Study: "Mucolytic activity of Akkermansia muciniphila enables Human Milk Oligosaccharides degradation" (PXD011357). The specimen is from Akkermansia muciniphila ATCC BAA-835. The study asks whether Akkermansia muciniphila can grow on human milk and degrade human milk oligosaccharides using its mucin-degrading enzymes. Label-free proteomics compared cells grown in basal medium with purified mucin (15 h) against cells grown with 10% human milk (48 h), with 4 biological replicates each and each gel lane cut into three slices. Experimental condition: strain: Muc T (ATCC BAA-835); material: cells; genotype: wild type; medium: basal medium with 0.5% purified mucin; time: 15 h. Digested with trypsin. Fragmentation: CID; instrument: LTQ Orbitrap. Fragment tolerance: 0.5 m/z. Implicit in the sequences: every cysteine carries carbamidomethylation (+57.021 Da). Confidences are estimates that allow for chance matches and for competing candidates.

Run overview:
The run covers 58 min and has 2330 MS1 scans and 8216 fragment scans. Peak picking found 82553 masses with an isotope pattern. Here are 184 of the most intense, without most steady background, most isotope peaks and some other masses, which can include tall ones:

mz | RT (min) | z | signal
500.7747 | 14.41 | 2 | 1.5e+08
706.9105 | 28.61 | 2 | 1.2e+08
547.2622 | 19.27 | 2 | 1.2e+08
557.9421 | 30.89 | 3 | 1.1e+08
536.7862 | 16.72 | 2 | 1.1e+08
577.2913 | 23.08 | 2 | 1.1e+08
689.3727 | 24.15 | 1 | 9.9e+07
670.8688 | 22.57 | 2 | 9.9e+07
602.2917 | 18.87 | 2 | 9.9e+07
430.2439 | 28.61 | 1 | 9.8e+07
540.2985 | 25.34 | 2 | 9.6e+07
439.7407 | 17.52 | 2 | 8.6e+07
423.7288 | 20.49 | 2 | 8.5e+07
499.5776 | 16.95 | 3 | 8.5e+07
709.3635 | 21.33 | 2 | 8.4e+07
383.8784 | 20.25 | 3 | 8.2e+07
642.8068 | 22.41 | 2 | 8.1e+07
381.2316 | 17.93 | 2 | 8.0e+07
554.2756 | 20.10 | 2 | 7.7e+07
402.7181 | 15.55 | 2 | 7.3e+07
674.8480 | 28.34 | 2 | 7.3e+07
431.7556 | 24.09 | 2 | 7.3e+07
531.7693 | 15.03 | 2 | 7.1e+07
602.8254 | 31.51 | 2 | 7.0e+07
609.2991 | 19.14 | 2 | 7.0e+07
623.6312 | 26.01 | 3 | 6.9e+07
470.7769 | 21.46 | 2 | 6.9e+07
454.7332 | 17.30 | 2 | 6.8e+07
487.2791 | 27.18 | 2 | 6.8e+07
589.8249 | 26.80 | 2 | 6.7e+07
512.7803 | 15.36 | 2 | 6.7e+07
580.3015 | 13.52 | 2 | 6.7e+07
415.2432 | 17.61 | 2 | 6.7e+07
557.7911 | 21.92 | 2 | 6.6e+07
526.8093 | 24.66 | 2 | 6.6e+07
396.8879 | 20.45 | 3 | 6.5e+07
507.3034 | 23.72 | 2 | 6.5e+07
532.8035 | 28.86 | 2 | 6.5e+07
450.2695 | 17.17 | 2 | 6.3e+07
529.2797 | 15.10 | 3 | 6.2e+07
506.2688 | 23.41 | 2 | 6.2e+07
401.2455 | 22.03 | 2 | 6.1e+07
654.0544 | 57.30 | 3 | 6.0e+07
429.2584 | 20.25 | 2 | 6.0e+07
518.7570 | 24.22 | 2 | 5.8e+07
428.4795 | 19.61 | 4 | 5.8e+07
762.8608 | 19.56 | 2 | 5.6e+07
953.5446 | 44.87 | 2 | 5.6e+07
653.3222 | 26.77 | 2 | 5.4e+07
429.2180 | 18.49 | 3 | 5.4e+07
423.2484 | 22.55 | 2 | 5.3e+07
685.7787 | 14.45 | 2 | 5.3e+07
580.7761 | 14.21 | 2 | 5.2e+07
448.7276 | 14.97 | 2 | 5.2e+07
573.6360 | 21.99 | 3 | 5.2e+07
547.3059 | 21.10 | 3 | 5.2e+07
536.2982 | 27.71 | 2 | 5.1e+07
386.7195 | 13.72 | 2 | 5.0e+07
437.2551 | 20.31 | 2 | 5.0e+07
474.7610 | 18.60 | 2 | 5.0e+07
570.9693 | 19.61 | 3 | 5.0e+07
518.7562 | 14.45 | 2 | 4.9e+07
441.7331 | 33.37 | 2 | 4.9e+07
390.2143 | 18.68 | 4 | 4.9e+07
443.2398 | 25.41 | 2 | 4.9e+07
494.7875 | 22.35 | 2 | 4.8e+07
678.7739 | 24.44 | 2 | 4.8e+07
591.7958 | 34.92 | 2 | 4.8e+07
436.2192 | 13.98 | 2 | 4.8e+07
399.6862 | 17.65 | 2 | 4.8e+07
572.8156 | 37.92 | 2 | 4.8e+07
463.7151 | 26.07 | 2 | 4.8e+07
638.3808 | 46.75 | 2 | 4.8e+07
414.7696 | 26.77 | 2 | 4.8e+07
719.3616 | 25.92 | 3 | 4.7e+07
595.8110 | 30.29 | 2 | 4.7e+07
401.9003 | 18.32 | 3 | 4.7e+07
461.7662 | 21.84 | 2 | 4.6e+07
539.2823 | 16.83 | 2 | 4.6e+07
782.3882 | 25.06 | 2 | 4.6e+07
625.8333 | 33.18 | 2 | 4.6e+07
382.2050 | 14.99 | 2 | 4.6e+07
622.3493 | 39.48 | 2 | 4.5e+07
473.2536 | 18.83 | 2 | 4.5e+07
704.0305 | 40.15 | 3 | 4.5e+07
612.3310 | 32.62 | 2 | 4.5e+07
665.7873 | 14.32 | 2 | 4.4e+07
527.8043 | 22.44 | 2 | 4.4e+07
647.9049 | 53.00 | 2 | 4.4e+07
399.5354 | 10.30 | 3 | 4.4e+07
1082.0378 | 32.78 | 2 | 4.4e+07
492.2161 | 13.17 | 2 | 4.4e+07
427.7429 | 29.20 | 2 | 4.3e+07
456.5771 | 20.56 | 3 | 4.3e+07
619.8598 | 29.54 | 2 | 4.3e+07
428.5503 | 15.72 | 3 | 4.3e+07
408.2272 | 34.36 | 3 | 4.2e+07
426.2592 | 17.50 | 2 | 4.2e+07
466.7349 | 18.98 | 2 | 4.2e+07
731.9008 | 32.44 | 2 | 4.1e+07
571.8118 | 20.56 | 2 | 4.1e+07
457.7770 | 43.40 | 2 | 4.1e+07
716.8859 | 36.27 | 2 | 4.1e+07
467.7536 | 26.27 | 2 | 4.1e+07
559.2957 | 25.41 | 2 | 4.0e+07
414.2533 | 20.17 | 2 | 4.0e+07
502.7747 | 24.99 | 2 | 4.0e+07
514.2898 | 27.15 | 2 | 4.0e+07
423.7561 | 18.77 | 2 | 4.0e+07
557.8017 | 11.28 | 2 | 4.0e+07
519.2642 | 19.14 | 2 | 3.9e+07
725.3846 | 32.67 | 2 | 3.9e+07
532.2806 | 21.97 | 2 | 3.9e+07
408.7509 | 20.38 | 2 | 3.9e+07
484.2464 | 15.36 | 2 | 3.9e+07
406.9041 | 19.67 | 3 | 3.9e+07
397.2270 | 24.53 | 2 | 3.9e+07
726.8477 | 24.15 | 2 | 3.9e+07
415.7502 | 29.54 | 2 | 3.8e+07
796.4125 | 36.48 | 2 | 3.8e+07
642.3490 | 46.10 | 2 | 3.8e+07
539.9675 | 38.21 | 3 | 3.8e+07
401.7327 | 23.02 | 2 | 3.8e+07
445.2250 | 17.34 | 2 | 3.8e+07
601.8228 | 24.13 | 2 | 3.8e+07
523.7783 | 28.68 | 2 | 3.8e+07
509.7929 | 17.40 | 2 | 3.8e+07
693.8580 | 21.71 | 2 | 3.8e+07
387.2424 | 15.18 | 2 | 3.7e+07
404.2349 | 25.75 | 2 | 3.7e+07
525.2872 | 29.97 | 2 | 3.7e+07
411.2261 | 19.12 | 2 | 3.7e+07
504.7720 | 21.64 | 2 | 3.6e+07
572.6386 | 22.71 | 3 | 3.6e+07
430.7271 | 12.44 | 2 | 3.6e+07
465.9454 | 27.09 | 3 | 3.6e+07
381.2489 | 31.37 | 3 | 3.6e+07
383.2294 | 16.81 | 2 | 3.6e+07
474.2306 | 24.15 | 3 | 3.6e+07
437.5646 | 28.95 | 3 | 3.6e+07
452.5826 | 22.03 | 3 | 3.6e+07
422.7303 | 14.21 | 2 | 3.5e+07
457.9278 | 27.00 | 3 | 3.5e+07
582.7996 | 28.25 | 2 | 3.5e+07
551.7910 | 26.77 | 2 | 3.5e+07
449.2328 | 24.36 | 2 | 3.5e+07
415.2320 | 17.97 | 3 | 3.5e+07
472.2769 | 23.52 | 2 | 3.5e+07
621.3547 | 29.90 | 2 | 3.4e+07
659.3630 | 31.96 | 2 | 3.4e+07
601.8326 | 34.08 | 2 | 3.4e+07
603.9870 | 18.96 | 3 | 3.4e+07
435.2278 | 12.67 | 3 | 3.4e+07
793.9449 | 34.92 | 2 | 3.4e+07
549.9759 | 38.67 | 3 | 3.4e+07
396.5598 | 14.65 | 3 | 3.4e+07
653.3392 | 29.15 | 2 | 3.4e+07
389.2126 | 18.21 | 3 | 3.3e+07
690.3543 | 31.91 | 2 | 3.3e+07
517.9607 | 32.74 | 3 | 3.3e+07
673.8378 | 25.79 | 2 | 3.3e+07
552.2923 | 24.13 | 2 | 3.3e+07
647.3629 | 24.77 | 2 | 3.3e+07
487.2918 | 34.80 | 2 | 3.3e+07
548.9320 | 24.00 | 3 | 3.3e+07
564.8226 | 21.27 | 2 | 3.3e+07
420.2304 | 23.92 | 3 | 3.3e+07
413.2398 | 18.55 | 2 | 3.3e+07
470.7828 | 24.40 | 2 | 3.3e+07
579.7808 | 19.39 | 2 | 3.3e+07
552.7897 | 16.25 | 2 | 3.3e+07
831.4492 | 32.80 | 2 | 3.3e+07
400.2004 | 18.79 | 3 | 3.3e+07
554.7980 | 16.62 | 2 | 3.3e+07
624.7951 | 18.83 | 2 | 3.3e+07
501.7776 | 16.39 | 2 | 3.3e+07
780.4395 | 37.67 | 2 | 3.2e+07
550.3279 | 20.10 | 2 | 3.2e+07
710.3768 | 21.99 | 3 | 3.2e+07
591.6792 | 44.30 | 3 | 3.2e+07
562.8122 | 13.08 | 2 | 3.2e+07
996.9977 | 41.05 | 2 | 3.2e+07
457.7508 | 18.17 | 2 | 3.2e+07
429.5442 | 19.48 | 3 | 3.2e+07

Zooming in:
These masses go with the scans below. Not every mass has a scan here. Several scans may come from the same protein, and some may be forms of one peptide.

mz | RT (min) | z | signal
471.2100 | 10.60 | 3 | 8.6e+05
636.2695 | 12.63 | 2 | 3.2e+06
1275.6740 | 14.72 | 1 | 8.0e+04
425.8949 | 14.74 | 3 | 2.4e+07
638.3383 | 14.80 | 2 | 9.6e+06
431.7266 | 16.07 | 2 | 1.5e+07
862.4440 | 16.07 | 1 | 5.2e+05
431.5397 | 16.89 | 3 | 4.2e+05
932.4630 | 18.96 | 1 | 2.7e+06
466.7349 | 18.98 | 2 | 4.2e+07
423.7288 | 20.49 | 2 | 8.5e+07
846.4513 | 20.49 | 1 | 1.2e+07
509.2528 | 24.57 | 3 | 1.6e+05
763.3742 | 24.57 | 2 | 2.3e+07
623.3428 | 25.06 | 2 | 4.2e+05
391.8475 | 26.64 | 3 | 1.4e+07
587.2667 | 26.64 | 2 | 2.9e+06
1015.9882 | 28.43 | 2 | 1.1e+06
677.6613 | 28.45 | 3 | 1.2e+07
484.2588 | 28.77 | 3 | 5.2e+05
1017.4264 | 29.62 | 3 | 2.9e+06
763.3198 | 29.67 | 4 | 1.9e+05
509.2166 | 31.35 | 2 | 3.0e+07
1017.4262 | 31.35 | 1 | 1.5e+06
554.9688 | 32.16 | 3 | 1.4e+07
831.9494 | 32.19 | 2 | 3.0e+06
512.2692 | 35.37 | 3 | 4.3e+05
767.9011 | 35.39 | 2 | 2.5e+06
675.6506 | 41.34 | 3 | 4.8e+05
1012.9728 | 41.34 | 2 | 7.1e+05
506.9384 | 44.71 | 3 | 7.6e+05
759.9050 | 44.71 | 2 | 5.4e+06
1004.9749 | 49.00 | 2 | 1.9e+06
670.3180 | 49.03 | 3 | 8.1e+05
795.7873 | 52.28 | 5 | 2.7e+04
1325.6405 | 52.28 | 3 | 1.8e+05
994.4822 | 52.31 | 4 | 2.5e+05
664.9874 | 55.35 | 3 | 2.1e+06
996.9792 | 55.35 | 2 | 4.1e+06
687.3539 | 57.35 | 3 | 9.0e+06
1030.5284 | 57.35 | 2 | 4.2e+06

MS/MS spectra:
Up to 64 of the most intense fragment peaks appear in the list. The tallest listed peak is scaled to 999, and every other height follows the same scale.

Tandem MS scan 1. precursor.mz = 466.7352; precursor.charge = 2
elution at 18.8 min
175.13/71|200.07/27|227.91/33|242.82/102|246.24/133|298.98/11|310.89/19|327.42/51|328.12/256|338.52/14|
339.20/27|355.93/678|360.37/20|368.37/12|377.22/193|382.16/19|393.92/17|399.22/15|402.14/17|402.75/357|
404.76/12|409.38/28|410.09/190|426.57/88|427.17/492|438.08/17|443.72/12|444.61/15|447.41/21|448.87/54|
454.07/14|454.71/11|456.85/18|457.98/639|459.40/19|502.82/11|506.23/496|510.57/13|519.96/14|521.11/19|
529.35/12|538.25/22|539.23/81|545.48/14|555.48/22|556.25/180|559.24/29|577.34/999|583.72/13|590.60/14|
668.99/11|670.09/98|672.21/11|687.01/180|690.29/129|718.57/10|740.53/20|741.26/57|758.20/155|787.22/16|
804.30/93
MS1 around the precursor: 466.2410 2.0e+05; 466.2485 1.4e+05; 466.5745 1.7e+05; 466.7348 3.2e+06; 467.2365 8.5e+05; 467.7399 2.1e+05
Match: GANLAEMAR (confidence 99%)
Explained peaks:
y1 175.13
y2 246.24
y3 377.22
y4 506.23
y5 577.34
y6 690.29
y7 804.30
y7^2 402.75
b3 242.82
b4 355.93
b5 427.17
b6 556.25
b7 687.01
b8 758.20
y5-18 559.24
b4-17 339.20
b5-17 410.09
b6-18 538.25
b6-17 539.23
b7-17 670.09
b8-17 741.26
a4 328.12
p-18^2 457.98

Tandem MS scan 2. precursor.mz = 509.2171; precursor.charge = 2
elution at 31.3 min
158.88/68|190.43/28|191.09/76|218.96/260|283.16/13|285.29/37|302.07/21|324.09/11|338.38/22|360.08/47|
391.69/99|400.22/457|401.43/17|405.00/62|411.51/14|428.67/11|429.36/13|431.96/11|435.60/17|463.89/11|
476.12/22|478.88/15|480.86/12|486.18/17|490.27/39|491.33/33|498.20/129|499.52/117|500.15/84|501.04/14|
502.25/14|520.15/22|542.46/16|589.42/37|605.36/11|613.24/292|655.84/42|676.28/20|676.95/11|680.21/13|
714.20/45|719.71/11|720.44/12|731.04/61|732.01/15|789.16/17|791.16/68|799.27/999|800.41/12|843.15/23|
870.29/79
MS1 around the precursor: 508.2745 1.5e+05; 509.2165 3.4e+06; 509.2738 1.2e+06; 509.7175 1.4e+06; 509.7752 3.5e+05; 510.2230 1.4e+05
Match: FAWDCYR (confidence 99%)
Explained peaks:
y2 338.38
y3 498.20
y4 613.24
y5 799.27
y5^2 400.22
y6 870.29
b2 218.96
b3 405.00
b4 520.15
b6 843.15
a2 191.09
p-18^2 500.15
immonium W 158.88
y5 isotope 800.41

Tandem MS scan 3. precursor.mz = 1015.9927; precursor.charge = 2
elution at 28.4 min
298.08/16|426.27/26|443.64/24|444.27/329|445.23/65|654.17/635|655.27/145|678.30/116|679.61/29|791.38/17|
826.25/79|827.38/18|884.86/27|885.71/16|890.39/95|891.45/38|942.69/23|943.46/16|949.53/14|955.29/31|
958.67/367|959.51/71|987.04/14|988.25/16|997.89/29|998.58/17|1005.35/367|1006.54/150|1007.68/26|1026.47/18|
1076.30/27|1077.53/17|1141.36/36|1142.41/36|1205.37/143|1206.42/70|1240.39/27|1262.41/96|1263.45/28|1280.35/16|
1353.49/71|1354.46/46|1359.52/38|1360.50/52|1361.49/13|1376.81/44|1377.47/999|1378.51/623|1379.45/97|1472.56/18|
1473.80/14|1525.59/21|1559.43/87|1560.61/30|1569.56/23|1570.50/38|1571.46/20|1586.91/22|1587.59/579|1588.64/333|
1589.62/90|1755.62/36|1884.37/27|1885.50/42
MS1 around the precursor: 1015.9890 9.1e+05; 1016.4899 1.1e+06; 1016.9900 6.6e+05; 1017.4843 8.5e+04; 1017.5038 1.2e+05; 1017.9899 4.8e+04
Match: DFSRGDLVDAEGDPIPAEK (confidence 99%)
Explained peaks:
y4 444.27
y6 654.17
y8 826.25
y9 955.29
y11 1141.36
y12 1240.39
y13 1353.49
y15 1525.59
y17^2 884.86
y18^2 958.67
b6 678.30
b8 890.39
b9 1005.35
b10 1076.30
b11 1205.37
b12 1262.41
b13 1377.47
b15 1587.59
b17 1755.62
y4-18 426.27
b13-18 1359.52
b13-17 1360.50
b15-18 1569.56
b15-17 1570.50
a15 1559.43
y4 isotope 445.23
y6 isotope 655.27
y8 isotope 827.38
b8 isotope 891.45
b9 isotope 1006.54
b11 isotope 1206.42
b12 isotope 1263.45
y13 isotope 1354.46
b13-17 isotope 1361.49
b13 isotope 1378.51
b15-17 isotope 1571.46
b15 isotope 1588.64

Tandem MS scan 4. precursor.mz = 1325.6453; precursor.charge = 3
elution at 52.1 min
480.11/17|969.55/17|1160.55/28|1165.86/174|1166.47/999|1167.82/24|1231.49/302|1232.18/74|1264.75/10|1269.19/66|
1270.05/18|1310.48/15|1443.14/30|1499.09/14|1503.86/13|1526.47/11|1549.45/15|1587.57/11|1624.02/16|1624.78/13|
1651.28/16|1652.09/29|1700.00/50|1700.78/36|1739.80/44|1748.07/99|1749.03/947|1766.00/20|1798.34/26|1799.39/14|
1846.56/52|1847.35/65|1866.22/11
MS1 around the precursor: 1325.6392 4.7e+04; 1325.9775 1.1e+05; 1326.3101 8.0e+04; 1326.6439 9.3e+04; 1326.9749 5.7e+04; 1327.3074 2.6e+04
Match: IGLPVPPGFTITTEVCTYYYDHGCTYPAQLDAQVK (confidence 90%)
Explained peaks:
y9 969.55
y30^2 1748.07
y32^2 1846.56
y32^3 1231.49
y33^3 1269.19
b29^2 1652.09
y30^3 or a12 1165.86

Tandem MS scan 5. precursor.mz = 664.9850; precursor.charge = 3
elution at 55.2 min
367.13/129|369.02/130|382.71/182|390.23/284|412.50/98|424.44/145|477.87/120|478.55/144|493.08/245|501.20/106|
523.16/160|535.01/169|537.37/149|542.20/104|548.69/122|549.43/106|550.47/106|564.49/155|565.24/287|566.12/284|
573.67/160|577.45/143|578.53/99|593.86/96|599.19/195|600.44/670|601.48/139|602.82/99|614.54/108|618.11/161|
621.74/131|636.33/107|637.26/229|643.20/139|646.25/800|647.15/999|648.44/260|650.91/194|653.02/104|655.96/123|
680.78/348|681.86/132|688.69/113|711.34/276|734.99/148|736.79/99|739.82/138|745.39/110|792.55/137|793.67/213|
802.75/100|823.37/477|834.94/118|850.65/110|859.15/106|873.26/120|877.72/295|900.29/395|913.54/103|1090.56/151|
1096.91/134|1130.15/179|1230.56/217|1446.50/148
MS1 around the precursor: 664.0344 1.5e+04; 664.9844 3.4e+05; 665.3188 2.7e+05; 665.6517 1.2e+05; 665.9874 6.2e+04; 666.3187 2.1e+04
Match: ESMPGMMDTILNLGLNEK (confidence 60%)
Explained peaks:
y3 390.23
y8 900.29
y12^2 680.78
y15^2 823.37
b15^2 802.75
y5-18 542.20

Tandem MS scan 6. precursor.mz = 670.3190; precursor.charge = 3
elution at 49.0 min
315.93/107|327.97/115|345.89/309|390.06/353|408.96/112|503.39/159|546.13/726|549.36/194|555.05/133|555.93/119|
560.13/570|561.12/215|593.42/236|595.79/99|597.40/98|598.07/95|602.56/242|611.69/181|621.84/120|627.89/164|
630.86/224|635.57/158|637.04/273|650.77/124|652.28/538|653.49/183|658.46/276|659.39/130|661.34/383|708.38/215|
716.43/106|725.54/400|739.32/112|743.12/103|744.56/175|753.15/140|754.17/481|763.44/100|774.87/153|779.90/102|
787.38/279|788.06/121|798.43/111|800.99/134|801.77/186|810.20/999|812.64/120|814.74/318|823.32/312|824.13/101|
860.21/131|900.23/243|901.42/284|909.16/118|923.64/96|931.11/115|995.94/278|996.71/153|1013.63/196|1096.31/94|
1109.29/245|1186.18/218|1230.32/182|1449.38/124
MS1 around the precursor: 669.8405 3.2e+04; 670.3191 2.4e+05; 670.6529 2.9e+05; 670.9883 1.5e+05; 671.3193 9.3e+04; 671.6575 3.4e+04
Match: ESM(+15.99)PGMMDTILNLGLNEK (confidence 95%)
Explained peaks:
y3 390.06
y4 503.39
y5 560.13
y7 787.38
y8 900.23
y9 1013.63
y14^2 774.87
y15^2 823.32
b10 1109.29
b10^2 555.05
b11^2 611.69
b13 1449.38
b13^2 725.54
b14^2 754.17
b15^2 810.20
b3-18 345.89
b10-18^2 546.13
b13-18^2 716.43
y5 isotope 561.12

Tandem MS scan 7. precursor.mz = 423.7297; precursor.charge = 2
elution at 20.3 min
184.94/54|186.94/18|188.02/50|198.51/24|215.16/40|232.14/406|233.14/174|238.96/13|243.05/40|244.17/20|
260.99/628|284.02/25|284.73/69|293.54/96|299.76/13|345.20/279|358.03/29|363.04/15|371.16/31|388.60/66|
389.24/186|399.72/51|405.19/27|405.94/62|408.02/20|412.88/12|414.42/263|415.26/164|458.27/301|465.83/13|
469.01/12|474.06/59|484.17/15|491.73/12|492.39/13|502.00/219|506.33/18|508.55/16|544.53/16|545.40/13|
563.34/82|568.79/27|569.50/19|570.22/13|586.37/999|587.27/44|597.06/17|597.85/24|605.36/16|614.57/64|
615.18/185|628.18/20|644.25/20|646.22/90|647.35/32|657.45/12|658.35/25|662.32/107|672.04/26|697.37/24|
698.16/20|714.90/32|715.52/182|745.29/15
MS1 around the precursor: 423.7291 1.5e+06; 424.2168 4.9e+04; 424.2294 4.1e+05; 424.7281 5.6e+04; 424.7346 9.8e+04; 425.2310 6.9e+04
Match: MEQILGR (confidence 99%)
Explained peaks:
y2 232.14
y3 345.20
y4 458.27
y5 586.37
y5^2 293.54
y6 715.52
b2 260.99
b3 389.24
b4 502.00
b5 615.18
y2-17 215.16
y6-18 697.37
b2-18 243.05
b3-18 371.16

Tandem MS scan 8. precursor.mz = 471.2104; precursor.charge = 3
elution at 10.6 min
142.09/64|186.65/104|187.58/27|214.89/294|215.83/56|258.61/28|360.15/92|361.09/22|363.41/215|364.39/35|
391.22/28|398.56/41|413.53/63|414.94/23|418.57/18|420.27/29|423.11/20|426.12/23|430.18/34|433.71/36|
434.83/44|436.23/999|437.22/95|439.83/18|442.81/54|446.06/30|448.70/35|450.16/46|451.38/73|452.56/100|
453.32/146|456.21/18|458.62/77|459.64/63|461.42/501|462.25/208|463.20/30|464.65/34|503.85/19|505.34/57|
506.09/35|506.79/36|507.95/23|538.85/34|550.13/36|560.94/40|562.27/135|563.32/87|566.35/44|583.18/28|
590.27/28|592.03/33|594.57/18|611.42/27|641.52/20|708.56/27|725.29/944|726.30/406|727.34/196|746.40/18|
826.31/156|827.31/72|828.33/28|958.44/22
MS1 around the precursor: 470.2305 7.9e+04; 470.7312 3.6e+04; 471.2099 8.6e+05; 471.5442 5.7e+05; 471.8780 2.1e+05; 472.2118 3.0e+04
Match: unidentified

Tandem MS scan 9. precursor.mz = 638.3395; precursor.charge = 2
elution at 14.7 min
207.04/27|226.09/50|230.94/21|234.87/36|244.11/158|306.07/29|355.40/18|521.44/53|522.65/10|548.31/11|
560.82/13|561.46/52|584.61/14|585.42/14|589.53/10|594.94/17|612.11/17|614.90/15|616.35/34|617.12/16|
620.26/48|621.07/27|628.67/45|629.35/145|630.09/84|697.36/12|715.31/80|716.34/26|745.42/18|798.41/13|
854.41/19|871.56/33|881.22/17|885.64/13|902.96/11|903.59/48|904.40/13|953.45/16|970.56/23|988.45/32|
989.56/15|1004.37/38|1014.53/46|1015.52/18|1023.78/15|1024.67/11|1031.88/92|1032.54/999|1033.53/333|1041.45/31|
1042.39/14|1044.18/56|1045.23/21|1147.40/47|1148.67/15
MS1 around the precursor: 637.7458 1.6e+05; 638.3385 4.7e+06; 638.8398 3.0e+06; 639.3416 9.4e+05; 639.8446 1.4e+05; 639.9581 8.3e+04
Match: SFAVRPSGTEPK (confidence 99%)
Explained peaks:
y2 244.11
y7 715.31
y8 871.56
y9 970.56
y10 1041.45
y10^2 521.44
b2 234.87
b3 306.07
b5 561.46
b9 903.59
b10 1032.54
y2-18 226.09
b10-18 1014.53
a2 207.04
a10 1004.37
p-18^2 629.35
p-17^2 630.09
y7 isotope 716.34
b9 isotope 904.40
b10 isotope 1033.53
y10 isotope 1042.39

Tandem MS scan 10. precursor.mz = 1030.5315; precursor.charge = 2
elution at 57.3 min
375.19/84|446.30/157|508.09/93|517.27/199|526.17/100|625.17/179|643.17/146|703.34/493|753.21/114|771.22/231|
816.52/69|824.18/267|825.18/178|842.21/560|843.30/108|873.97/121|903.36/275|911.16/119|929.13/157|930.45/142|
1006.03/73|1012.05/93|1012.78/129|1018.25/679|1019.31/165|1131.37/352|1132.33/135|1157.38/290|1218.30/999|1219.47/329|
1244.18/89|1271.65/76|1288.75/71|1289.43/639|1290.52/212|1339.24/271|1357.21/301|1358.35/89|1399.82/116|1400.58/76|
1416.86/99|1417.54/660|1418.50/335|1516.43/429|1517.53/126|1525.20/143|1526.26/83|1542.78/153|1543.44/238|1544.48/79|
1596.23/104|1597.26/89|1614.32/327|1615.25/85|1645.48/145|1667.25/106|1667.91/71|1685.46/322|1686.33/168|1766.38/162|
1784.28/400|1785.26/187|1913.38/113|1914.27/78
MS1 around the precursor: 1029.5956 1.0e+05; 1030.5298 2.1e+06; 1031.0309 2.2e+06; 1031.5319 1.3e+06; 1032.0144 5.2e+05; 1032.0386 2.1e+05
Match: EALTEVQASLDSLWAAVEK (confidence 99%)
Explained peaks:
y3 375.19
y5 517.27
y6 703.34
y7 816.52
y8 903.36
y9 1018.25
y10 1131.37
y11 1218.30
y12 1289.43
y13 1417.54
y14 1516.43
y15 1645.48
y16^2 873.97
y17^2 930.45
b6 643.17
b7 771.22
b8 842.21
b9 929.13
b11 1157.38
b12 1244.18
b13 1357.21
b14 1543.44
b15 1614.32
b16 1685.46
y12-18 1271.65
b5-18 526.17
b6-18 625.17
b7-18 753.21
b8-18 824.18
b9-18 911.16
b8 isotope 843.30
y9 isotope 1019.31
y10 isotope 1132.33
y11 isotope 1219.47
y12 isotope 1290.52
b13 isotope 1358.35
y13 isotope 1418.50
y14 isotope 1517.53
b14 isotope 1544.48
b15 isotope 1615.25
b16 isotope 1686.33

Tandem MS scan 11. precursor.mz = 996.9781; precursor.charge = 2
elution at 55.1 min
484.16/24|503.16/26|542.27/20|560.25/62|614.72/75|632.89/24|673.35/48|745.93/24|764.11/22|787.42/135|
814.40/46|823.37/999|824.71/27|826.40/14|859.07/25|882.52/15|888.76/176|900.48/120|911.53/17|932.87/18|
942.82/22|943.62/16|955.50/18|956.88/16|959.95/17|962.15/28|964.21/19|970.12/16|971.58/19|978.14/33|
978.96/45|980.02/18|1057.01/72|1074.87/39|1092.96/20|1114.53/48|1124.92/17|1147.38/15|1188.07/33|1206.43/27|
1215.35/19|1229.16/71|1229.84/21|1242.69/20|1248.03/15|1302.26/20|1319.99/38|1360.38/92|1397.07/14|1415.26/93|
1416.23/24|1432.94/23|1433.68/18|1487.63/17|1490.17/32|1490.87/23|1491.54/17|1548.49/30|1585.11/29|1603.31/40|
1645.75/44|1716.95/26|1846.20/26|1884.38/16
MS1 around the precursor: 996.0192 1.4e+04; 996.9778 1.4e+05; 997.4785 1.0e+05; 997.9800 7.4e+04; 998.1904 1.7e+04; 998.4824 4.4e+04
Relative to scan 6, the neutral mass is about 15.99 Da lighter. Shared peaks include that scan's y4, y5, y7, y8 and y15^2.
Match: ESMPGMMDTILNLGLNEK (confidence 99%)
Explained peaks:
y4 503.16
y5 560.25
y6 673.35
y7 787.42
y8 900.48
y10 1114.53
y15 1645.75
y15^2 823.37
y16^2 888.76
b7 764.11
b11 1206.43
y15-18^2 814.40
b5-18 484.16
b9-18 962.15

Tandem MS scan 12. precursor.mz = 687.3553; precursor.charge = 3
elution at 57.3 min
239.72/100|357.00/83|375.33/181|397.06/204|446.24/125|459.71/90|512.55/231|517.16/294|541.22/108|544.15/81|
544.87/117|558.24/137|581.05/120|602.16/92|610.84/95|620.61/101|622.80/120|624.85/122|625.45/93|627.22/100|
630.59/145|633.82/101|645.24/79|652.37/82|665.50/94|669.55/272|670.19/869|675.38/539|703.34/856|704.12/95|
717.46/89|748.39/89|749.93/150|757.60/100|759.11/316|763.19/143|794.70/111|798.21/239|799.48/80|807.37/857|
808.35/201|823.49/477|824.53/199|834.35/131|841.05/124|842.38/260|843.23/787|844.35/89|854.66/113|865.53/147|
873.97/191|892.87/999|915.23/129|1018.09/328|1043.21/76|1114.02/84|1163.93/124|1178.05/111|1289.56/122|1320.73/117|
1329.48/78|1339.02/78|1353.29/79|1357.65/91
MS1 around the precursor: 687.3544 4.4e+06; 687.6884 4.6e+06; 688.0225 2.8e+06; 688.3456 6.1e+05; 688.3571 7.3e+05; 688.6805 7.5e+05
The same neutral mass as scan 10, at another charge and at about the same time. The peaks in common include that scan's b8, b13, y3, y5, y6, y12 and y16^2.
Match: EALTEVQASLDSLWAAVEK (confidence 99%)
Explained peaks:
y3 375.33
y4 446.24
y5 517.16
y6 703.34
y12 1289.56
y12^2 645.24
y14^2 759.11
y15^2 823.49
y16^2 873.97
b5 544.15
b8 842.38
b12^2 622.80
b13 1357.65
b16^2 843.23
b17^2 892.87
b13-18^2 670.19
b16-18^2 834.35

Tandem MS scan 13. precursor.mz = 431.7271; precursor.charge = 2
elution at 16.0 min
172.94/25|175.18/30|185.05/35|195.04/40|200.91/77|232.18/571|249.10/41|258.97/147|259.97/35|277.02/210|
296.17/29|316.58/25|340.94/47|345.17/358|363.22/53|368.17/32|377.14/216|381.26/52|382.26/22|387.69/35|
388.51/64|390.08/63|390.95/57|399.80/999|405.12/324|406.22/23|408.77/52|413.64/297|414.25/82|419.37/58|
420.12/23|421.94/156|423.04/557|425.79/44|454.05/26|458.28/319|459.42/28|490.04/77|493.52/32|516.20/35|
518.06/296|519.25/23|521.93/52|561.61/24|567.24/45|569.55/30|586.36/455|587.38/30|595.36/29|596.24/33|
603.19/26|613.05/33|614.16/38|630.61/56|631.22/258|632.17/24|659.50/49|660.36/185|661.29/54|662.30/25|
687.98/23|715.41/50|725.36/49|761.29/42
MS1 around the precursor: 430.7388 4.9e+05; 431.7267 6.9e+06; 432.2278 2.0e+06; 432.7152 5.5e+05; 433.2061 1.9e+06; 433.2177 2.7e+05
Against scan 7, this peptide measures about 15.99 Da heavier. Recurring here: scan 7's y2, y3, y4, y5 and y6. Moved by the same mass: that scan's b2 to 277.02, b3 to 405.12, b4 to 518.06, b5 to 631.22.
Match: M(+15.99)EQILGR (confidence 99%)
Explained peaks:
y1 175.18
y2 232.18
y3 345.17
y4 458.28
y5 586.36
y6 715.41
b2 277.02
b3 405.12
b4 518.06
b5 631.22
b2-18 258.97
a2 249.10
a3 377.14
a6 660.36
p-18^2 423.04
b3 isotope 406.22
y4 isotope 459.42
b4 isotope 519.25
y5 isotope 587.38
b5 isotope 632.17

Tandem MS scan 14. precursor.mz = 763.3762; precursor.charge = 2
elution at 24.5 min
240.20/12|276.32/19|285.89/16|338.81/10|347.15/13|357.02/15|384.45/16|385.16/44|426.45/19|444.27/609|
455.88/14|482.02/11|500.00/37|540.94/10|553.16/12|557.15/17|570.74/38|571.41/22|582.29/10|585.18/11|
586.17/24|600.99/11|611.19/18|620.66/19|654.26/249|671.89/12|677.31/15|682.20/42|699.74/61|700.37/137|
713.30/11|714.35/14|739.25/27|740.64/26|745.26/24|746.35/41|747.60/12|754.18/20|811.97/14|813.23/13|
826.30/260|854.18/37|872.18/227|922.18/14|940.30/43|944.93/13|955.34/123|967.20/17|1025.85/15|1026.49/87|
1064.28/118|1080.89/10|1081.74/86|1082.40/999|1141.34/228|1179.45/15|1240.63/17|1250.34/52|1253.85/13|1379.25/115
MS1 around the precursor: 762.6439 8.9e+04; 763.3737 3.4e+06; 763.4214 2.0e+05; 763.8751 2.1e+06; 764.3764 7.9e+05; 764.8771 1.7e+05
Relative to scan 3, the neutral mass is about 505.23 Da lighter. The peaks in common include that scan's y4, y6, y8, y9 and y11. Shifted by that mass: that scan's b9 to 500.00 (b5 here), b11 to 700.37 (b7 here), b13 to 872.18 (b9 here), b15 to 1082.40 (b11 here), b17 to 1250.34 (b13 here).
Match: GDLVDAEGDPIPAEK (confidence 99%)
Explained peaks:
y4 444.27
y6 654.26
y8 826.30
y9 955.34
y10 1026.49
y11 1141.34
b5 500.00
b7 700.37
b9 872.18
b11 1082.40
b13 1250.34
b14 1379.25
b7-18 682.20
b8-18 739.25
b9-18 854.18
b11-18 1064.28

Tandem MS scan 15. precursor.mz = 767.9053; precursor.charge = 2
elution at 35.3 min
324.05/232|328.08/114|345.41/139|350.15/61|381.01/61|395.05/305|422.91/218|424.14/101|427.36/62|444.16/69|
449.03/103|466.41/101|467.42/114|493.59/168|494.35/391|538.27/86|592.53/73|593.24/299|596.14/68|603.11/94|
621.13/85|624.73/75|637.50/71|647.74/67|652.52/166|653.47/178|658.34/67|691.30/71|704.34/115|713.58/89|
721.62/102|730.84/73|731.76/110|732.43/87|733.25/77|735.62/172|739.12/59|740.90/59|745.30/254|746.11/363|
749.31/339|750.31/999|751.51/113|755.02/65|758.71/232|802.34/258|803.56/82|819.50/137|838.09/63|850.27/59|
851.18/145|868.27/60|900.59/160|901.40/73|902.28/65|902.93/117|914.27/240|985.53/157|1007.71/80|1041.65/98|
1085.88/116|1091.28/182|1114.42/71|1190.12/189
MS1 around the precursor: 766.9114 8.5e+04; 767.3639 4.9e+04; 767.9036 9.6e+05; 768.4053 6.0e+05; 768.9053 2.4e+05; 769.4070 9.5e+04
Match: FGDTEAM(+15.99)PLLVAVR (confidence 90%)
Explained peaks:
y4 444.16
y8 914.27
y9 985.53
y10 1114.42
b6 621.13
b10 1091.28
y3-17 328.08
b6-18 603.11
y7-17 or b7-18 750.31
p-18^2 758.71

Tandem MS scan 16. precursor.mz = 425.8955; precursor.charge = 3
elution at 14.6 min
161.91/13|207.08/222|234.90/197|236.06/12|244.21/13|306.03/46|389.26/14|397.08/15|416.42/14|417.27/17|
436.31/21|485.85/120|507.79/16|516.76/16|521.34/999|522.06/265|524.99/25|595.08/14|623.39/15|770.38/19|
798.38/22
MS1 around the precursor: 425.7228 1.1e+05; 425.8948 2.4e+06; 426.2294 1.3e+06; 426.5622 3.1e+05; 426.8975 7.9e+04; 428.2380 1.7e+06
The same neutral mass as scan 9, in a different charge state and at about the same time. Shared peaks include scan 9's b2, b3 and y10^2.
Match: SFAVRPSGTEPK (confidence 90%)
Explained peaks:
y8^2 436.31
y9^2 485.85
y10^2 521.34
b2 234.90
b3 306.03
a2 207.08

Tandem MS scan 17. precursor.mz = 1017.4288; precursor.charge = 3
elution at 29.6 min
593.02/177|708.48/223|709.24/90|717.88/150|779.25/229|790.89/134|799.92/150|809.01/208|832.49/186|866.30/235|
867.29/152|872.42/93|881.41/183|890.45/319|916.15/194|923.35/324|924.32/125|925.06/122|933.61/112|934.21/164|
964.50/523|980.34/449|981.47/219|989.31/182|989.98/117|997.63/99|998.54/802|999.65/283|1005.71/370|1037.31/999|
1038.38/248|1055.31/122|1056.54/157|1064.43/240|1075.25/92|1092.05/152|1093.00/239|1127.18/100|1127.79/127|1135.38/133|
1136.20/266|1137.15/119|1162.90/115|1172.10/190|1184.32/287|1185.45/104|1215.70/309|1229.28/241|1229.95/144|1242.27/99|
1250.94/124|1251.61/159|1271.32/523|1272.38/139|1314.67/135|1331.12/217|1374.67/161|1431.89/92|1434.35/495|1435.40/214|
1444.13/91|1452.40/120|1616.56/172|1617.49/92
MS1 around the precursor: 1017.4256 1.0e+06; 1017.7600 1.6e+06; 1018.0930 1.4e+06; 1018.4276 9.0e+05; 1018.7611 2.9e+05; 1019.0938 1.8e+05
Match: STNSCACSASTDKFVYSFGGGSADGNGSMK (confidence 99%)
Explained peaks:
y8 779.25
y9 866.30
y10 923.35
y11 980.34
y12 1037.31
y13 1184.32
y14 1271.32
y15 1434.35
y15^2 717.88
y21^2 1056.54
y22^2 1092.05
y23^2 1135.38
y24^2 1215.70
y25^2 1250.94
y26^2 1331.12
y27^2 1374.67
b12 1242.27
b15 1616.56
b15^2 809.01
b16^2 890.45
b20^2 1064.43
b21^2 1093.00
b23^2 1172.10
b24^2 1229.95
b29^2 1452.40
b15-18^2 799.92
b16-18^2 881.41
b18-18^2 998.54
b20-18^2 1055.31
b23-18^2 1162.90
y9 isotope 867.29
y10 isotope 924.32
y11 isotope 981.47
y12 isotope 1038.38
y13 isotope 1185.45
y14 isotope 1272.38
y15 isotope 1435.40
b15 isotope 1617.49

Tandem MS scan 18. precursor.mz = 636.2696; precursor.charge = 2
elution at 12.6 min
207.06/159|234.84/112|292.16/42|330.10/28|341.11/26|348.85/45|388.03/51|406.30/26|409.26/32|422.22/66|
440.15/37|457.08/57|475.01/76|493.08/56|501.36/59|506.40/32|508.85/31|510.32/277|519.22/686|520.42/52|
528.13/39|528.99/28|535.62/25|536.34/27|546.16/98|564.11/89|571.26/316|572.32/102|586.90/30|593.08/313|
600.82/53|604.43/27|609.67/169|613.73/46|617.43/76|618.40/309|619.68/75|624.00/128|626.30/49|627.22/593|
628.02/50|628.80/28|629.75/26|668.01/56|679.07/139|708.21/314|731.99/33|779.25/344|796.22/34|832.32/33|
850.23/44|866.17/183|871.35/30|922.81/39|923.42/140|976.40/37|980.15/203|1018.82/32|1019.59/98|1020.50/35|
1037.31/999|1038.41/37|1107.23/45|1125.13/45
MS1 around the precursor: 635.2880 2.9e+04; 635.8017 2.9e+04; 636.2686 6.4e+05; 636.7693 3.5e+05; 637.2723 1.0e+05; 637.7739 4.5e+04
Against scan 17, this peptide measures about 1778.74 Da lighter. Shared peaks include that scan's y8, y9, y10, y11 and y12.
Match: SFGGGSADGNGSMK (confidence 99%)
Explained peaks:
y4 422.22
y6 593.08
y7 708.21
y8 779.25
y9 866.17
y10 923.42
y11 980.15
y12 1037.31
y12^2 519.22
b2 234.84
b3 292.16
b6 493.08
b7 564.11
b8 679.07
b10 850.23
y12-18^2 510.32
b5-18 388.03
b6-18 475.01
b7-18 546.16
b10-18 832.32
b12-18 976.40
b13-18 1107.23
a2 207.06
p-18^2 627.22
y12 isotope 1038.41

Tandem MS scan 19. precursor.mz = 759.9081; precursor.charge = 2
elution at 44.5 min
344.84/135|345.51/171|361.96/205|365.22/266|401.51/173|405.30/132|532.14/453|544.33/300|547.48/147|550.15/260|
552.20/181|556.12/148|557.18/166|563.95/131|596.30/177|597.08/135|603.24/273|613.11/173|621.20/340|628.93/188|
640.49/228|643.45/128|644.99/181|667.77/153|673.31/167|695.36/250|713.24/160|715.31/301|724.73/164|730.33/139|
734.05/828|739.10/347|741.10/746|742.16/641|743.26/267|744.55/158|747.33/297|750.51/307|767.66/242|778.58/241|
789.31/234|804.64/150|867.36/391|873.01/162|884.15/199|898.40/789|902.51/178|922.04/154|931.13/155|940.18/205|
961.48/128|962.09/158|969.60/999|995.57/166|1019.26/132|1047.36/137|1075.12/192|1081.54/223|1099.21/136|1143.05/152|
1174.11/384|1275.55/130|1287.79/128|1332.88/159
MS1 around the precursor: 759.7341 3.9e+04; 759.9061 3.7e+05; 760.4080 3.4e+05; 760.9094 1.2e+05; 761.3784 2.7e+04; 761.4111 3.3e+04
Compared with scan 15, this peptide measures about 15.99 Da lighter. Shared peaks include scan 15's b6. Moved by the same mass: that scan's y8 to 898.40, y9 to 969.60.
Match: FGDTEAMPLLVAVR (confidence 90%)
Explained peaks:
y5 557.18
y7 767.66
y8 898.40
y9 969.60
b5 550.15
b6 621.20
y10-17 1081.54
b5-18 532.14
b6-18 603.24

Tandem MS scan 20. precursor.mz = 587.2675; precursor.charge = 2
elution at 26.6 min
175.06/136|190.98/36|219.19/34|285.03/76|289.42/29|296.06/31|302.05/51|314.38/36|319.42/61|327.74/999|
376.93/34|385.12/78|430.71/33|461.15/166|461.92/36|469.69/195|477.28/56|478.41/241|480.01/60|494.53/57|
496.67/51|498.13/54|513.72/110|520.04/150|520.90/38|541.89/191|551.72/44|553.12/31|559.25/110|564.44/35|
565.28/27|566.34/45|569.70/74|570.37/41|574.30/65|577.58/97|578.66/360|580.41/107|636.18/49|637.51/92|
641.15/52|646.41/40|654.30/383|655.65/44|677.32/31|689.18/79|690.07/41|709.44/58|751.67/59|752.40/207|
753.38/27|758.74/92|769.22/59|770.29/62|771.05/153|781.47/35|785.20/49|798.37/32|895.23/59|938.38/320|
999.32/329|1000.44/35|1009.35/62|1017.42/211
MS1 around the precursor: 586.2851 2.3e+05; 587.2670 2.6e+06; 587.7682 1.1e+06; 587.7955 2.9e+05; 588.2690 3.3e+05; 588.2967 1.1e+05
Relative to scan 2, this peptide measures about 156.10 Da heavier. Shared peaks include that scan's b2 and b4. Shifted by that mass, divided by the ion's charge: that scan's b6 to 999.32 (b7 here), y3 to 654.30 (y4 here), y4 to 769.22 (y5 here), y5^2 to 478.41 (y6^2 here).
Match: FAWDCYRR (confidence 99%)
Explained peaks:
y1 175.06
y4 654.30
y4^2 327.74
y5 769.22
y6^2 478.41
y7^2 513.72
b2 219.19
b4 520.04
b7 999.32
y3-17 477.28
y5-17 752.40
y6-17 938.38
y7-17 1009.35
a2 190.98
p-18^2 578.66
b4 isotope 520.90
y5-17 isotope 753.38
b7 isotope 1000.44

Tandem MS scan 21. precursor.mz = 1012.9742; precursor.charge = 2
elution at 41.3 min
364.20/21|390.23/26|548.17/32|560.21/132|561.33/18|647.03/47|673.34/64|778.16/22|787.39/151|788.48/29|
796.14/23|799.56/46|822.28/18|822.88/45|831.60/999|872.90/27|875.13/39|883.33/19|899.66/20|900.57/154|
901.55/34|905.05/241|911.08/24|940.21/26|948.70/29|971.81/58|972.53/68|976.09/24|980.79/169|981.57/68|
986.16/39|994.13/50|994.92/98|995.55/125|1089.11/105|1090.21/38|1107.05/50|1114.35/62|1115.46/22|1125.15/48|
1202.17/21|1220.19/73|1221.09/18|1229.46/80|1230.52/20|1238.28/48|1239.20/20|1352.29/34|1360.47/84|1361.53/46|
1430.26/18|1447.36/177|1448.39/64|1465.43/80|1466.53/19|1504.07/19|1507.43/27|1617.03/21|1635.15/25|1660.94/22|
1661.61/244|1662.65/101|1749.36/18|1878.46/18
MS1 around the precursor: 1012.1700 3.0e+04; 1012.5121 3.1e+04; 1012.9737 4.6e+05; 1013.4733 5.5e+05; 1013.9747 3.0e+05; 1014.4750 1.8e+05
Relative to scan 6, the neutral mass is about 16.00 Da heavier. The peaks in common include that scan's y3, y5, y7 and y8. Shifted by that mass, divided by the ion's charge: scan 6's b10 to 1125.15, b13 to 1465.43, y15^2 to 831.60.
Match: ESM(+15.99)PGM(+15.99)MDTILNLGLNEK (confidence 90%); else ESM(+15.99)PGMM(+15.99)DTILNLGLNEK (confidence 5%)
Positional isomers that this scan does not fully resolve.
Explained peaks (top candidate):
y3 390.23
y5 560.21
y6 673.34
y7 787.39
y8 900.57
y10 1114.35
y11 1229.46
y12 1360.47
y13 1507.43
y15 1661.61
y15^2 831.60
y16^2 905.05
b7 796.14
b8 911.08
b10 1125.15
b11 1238.28
b12 1352.29
b13 1465.43
y9-18 995.55
b6-18 647.03
b7-18 778.16
b9-18 994.13
b11-18 1220.19
b13-18 1447.36
y5 isotope 561.33
y7 isotope 788.48
y8 isotope 901.55
y10 isotope 1115.46
b11-18 isotope 1221.09
y11 isotope 1230.52
b11 isotope 1239.20
y12 isotope 1361.53
b13 isotope 1466.53
y15 isotope 1662.65

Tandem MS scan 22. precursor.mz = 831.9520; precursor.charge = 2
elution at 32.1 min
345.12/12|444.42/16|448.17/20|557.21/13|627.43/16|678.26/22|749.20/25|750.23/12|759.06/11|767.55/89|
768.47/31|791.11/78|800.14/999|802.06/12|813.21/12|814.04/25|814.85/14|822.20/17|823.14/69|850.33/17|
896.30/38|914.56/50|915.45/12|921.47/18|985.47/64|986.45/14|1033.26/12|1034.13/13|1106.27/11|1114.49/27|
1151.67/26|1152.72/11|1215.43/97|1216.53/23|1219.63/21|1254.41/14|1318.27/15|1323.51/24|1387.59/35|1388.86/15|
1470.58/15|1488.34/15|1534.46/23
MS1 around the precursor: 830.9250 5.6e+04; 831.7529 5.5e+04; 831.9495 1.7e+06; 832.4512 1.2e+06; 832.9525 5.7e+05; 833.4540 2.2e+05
Against scan 15, this peptide measures about 128.09 Da heavier. Shared peaks include scan 15's y8, y9 and y10. Moved by the same mass: that scan's b6 to 749.20 (b7 here), b10 to 1219.63 (b11 here).
Match: KFGDTEAM(+15.99)PLLVAVR (confidence 99%)
Explained peaks:
y7 767.55
y8 914.56
y9 985.47
y10 1114.49
y11 1215.43
y13 1387.59
y14 1534.46
b6 678.26
b7 749.20
b8 896.30
b11 1219.63
p-18^2 823.14
b7 isotope 750.23
y7 isotope 768.47
y8 isotope 915.45
y9 isotope 986.45
y11 isotope 1216.53

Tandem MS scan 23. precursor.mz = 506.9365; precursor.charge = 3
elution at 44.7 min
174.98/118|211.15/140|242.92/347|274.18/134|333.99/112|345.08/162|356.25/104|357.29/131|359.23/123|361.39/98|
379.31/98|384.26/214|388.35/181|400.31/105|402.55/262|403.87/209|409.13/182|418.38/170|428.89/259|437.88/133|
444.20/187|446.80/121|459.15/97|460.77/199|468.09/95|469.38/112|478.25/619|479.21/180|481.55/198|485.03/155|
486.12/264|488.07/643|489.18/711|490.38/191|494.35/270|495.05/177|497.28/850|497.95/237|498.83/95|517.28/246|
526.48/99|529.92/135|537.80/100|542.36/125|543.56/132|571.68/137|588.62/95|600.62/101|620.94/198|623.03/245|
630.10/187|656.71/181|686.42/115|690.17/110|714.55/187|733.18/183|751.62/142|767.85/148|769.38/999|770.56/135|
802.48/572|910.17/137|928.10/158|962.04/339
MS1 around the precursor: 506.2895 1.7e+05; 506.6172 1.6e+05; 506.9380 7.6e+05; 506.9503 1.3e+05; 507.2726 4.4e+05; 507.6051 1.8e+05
Match: FGDTEAMPLLVAVR (confidence 90%)
Explained peaks:
y1 174.98
y3 345.08
y4 444.20
y7^2 384.26
y9^2 485.03
y13^2 686.42
b6 620.94
b9 962.04
b9^2 481.55
b12^2 623.03

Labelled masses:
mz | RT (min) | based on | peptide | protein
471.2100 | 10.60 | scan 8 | unknown | -
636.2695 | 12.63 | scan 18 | SFGGGSADGNGSMK | Pyruvate, phosphate dikinase (B2UNS1)
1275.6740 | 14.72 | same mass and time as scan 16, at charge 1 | SFAVRPSGTEPK | Phosphoglucomutase/phosphomannomutase alpha/beta/alpha domain I (B2ULV5)
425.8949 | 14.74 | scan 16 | SFAVRPSGTEPK | Phosphoglucomutase/phosphomannomutase alpha/beta/alpha domain I (B2ULV5)
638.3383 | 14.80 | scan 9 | SFAVRPSGTEPK | Phosphoglucomutase/phosphomannomutase alpha/beta/alpha domain I (B2ULV5)
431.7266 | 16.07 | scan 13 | M(+15.99)EQILGR | Pyruvate, phosphate dikinase (B2UNS1)
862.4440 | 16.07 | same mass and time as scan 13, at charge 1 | M(+15.99)EQILGR | Pyruvate, phosphate dikinase (B2UNS1)
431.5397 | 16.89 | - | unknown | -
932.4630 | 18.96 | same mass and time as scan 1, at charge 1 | GANLAEMAR | Pyruvate, phosphate dikinase (B2UNS1)
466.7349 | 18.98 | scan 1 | GANLAEMAR | Pyruvate, phosphate dikinase (B2UNS1)
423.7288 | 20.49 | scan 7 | MEQILGR | Pyruvate, phosphate dikinase (B2UNS1)
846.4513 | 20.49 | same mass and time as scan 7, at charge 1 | MEQILGR | Pyruvate, phosphate dikinase (B2UNS1)
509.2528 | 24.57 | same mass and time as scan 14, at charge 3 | GDLVDAEGDPIPAEK | Phosphoglucomutase/phosphomannomutase alpha/beta/alpha domain I (B2ULV5)
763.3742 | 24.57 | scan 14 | GDLVDAEGDPIPAEK | Phosphoglucomutase/phosphomannomutase alpha/beta/alpha domain I (B2ULV5)
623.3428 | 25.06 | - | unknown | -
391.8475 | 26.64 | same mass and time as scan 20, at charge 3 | FAWDCYRR | Pyruvate, phosphate dikinase (B2UNS1)
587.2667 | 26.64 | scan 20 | FAWDCYRR | Pyruvate, phosphate dikinase (B2UNS1)
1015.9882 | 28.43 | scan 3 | DFSRGDLVDAEGDPIPAEK | Phosphoglucomutase/phosphomannomutase alpha/beta/alpha domain I (B2ULV5)
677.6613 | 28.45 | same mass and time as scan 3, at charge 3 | DFSRGDLVDAEGDPIPAEK | Phosphoglucomutase/phosphomannomutase alpha/beta/alpha domain I (B2ULV5)
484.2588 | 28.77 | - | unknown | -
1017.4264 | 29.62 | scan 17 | STNSCACSASTDKFVYSFGGGSADGNGSMK | Pyruvate, phosphate dikinase (B2UNS1)
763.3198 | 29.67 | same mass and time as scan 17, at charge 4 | STNSCACSASTDKFVYSFGGGSADGNGSMK | Pyruvate, phosphate dikinase (B2UNS1)
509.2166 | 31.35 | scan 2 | FAWDCYR | Pyruvate, phosphate dikinase (B2UNS1)
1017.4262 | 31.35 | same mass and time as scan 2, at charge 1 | FAWDCYR | Pyruvate, phosphate dikinase (B2UNS1)
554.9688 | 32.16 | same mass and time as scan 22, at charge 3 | KFGDTEAM(+15.99)PLLVAVR | Pyruvate, phosphate dikinase (B2UNS1)
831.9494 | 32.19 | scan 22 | KFGDTEAM(+15.99)PLLVAVR | Pyruvate, phosphate dikinase (B2UNS1)
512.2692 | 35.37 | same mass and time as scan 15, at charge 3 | FGDTEAM(+15.99)PLLVAVR | Pyruvate, phosphate dikinase (B2UNS1)
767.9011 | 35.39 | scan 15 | FGDTEAM(+15.99)PLLVAVR | Pyruvate, phosphate dikinase (B2UNS1)
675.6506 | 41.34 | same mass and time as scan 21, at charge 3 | ESM(+15.99)PGM(+15.99)MDTILNLGLNEK (site uncertain) | Pyruvate, phosphate dikinase (B2UNS1)
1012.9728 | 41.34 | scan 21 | ESM(+15.99)PGM(+15.99)MDTILNLGLNEK (site uncertain) | Pyruvate, phosphate dikinase (B2UNS1)
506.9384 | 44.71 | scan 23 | FGDTEAMPLLVAVR | Pyruvate, phosphate dikinase (B2UNS1)
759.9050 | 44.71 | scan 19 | FGDTEAMPLLVAVR | Pyruvate, phosphate dikinase (B2UNS1)
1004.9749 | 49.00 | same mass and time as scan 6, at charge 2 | ESM(+15.99)PGMMDTILNLGLNEK | Pyruvate, phosphate dikinase (B2UNS1)
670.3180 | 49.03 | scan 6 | ESM(+15.99)PGMMDTILNLGLNEK | Pyruvate, phosphate dikinase (B2UNS1)
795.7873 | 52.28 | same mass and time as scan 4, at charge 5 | IGLPVPPGFTITTEVCTYYYDHGCTYPAQLDAQVK | Pyruvate, phosphate dikinase (B2UNS1)
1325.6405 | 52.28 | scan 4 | IGLPVPPGFTITTEVCTYYYDHGCTYPAQLDAQVK | Pyruvate, phosphate dikinase (B2UNS1)
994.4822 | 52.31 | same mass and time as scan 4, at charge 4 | IGLPVPPGFTITTEVCTYYYDHGCTYPAQLDAQVK | Pyruvate, phosphate dikinase (B2UNS1)
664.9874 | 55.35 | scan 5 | ESMPGMMDTILNLGLNEK (uncertain) | Pyruvate, phosphate dikinase (B2UNS1), if the peptide is right
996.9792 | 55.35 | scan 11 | ESMPGMMDTILNLGLNEK | Pyruvate, phosphate dikinase (B2UNS1)
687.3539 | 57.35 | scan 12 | EALTEVQASLDSLWAAVEK | Phosphoglucomutase/phosphomannomutase alpha/beta/alpha domain I (B2ULV5)
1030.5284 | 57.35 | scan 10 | EALTEVQASLDSLWAAVEK | Phosphoglucomutase/phosphomannomutase alpha/beta/alpha domain I (B2ULV5)

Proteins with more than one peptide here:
- Scans 1, 2, 4, 6, 7, 11, 13, 15, 17, 18, 19, 20, 21, 22 and 23: 10 peptides of Pyruvate, phosphate dikinase (Amuc_1974, B2UNS1). These scans cover residues 2-31, 38-81, 87-108, 113-130 and 144-151 of its 914 residues. Scan 5 may belong here too.
- Scans 3, 9, 10, 12, 14 and 16: 4 peptides of Phosphoglucomutase/phosphomannomutase alpha/beta/alpha domain I (Amuc_0155, B2ULV5). These scans cover residues 570-588, 599-610 and 627-645 of its 651 residues.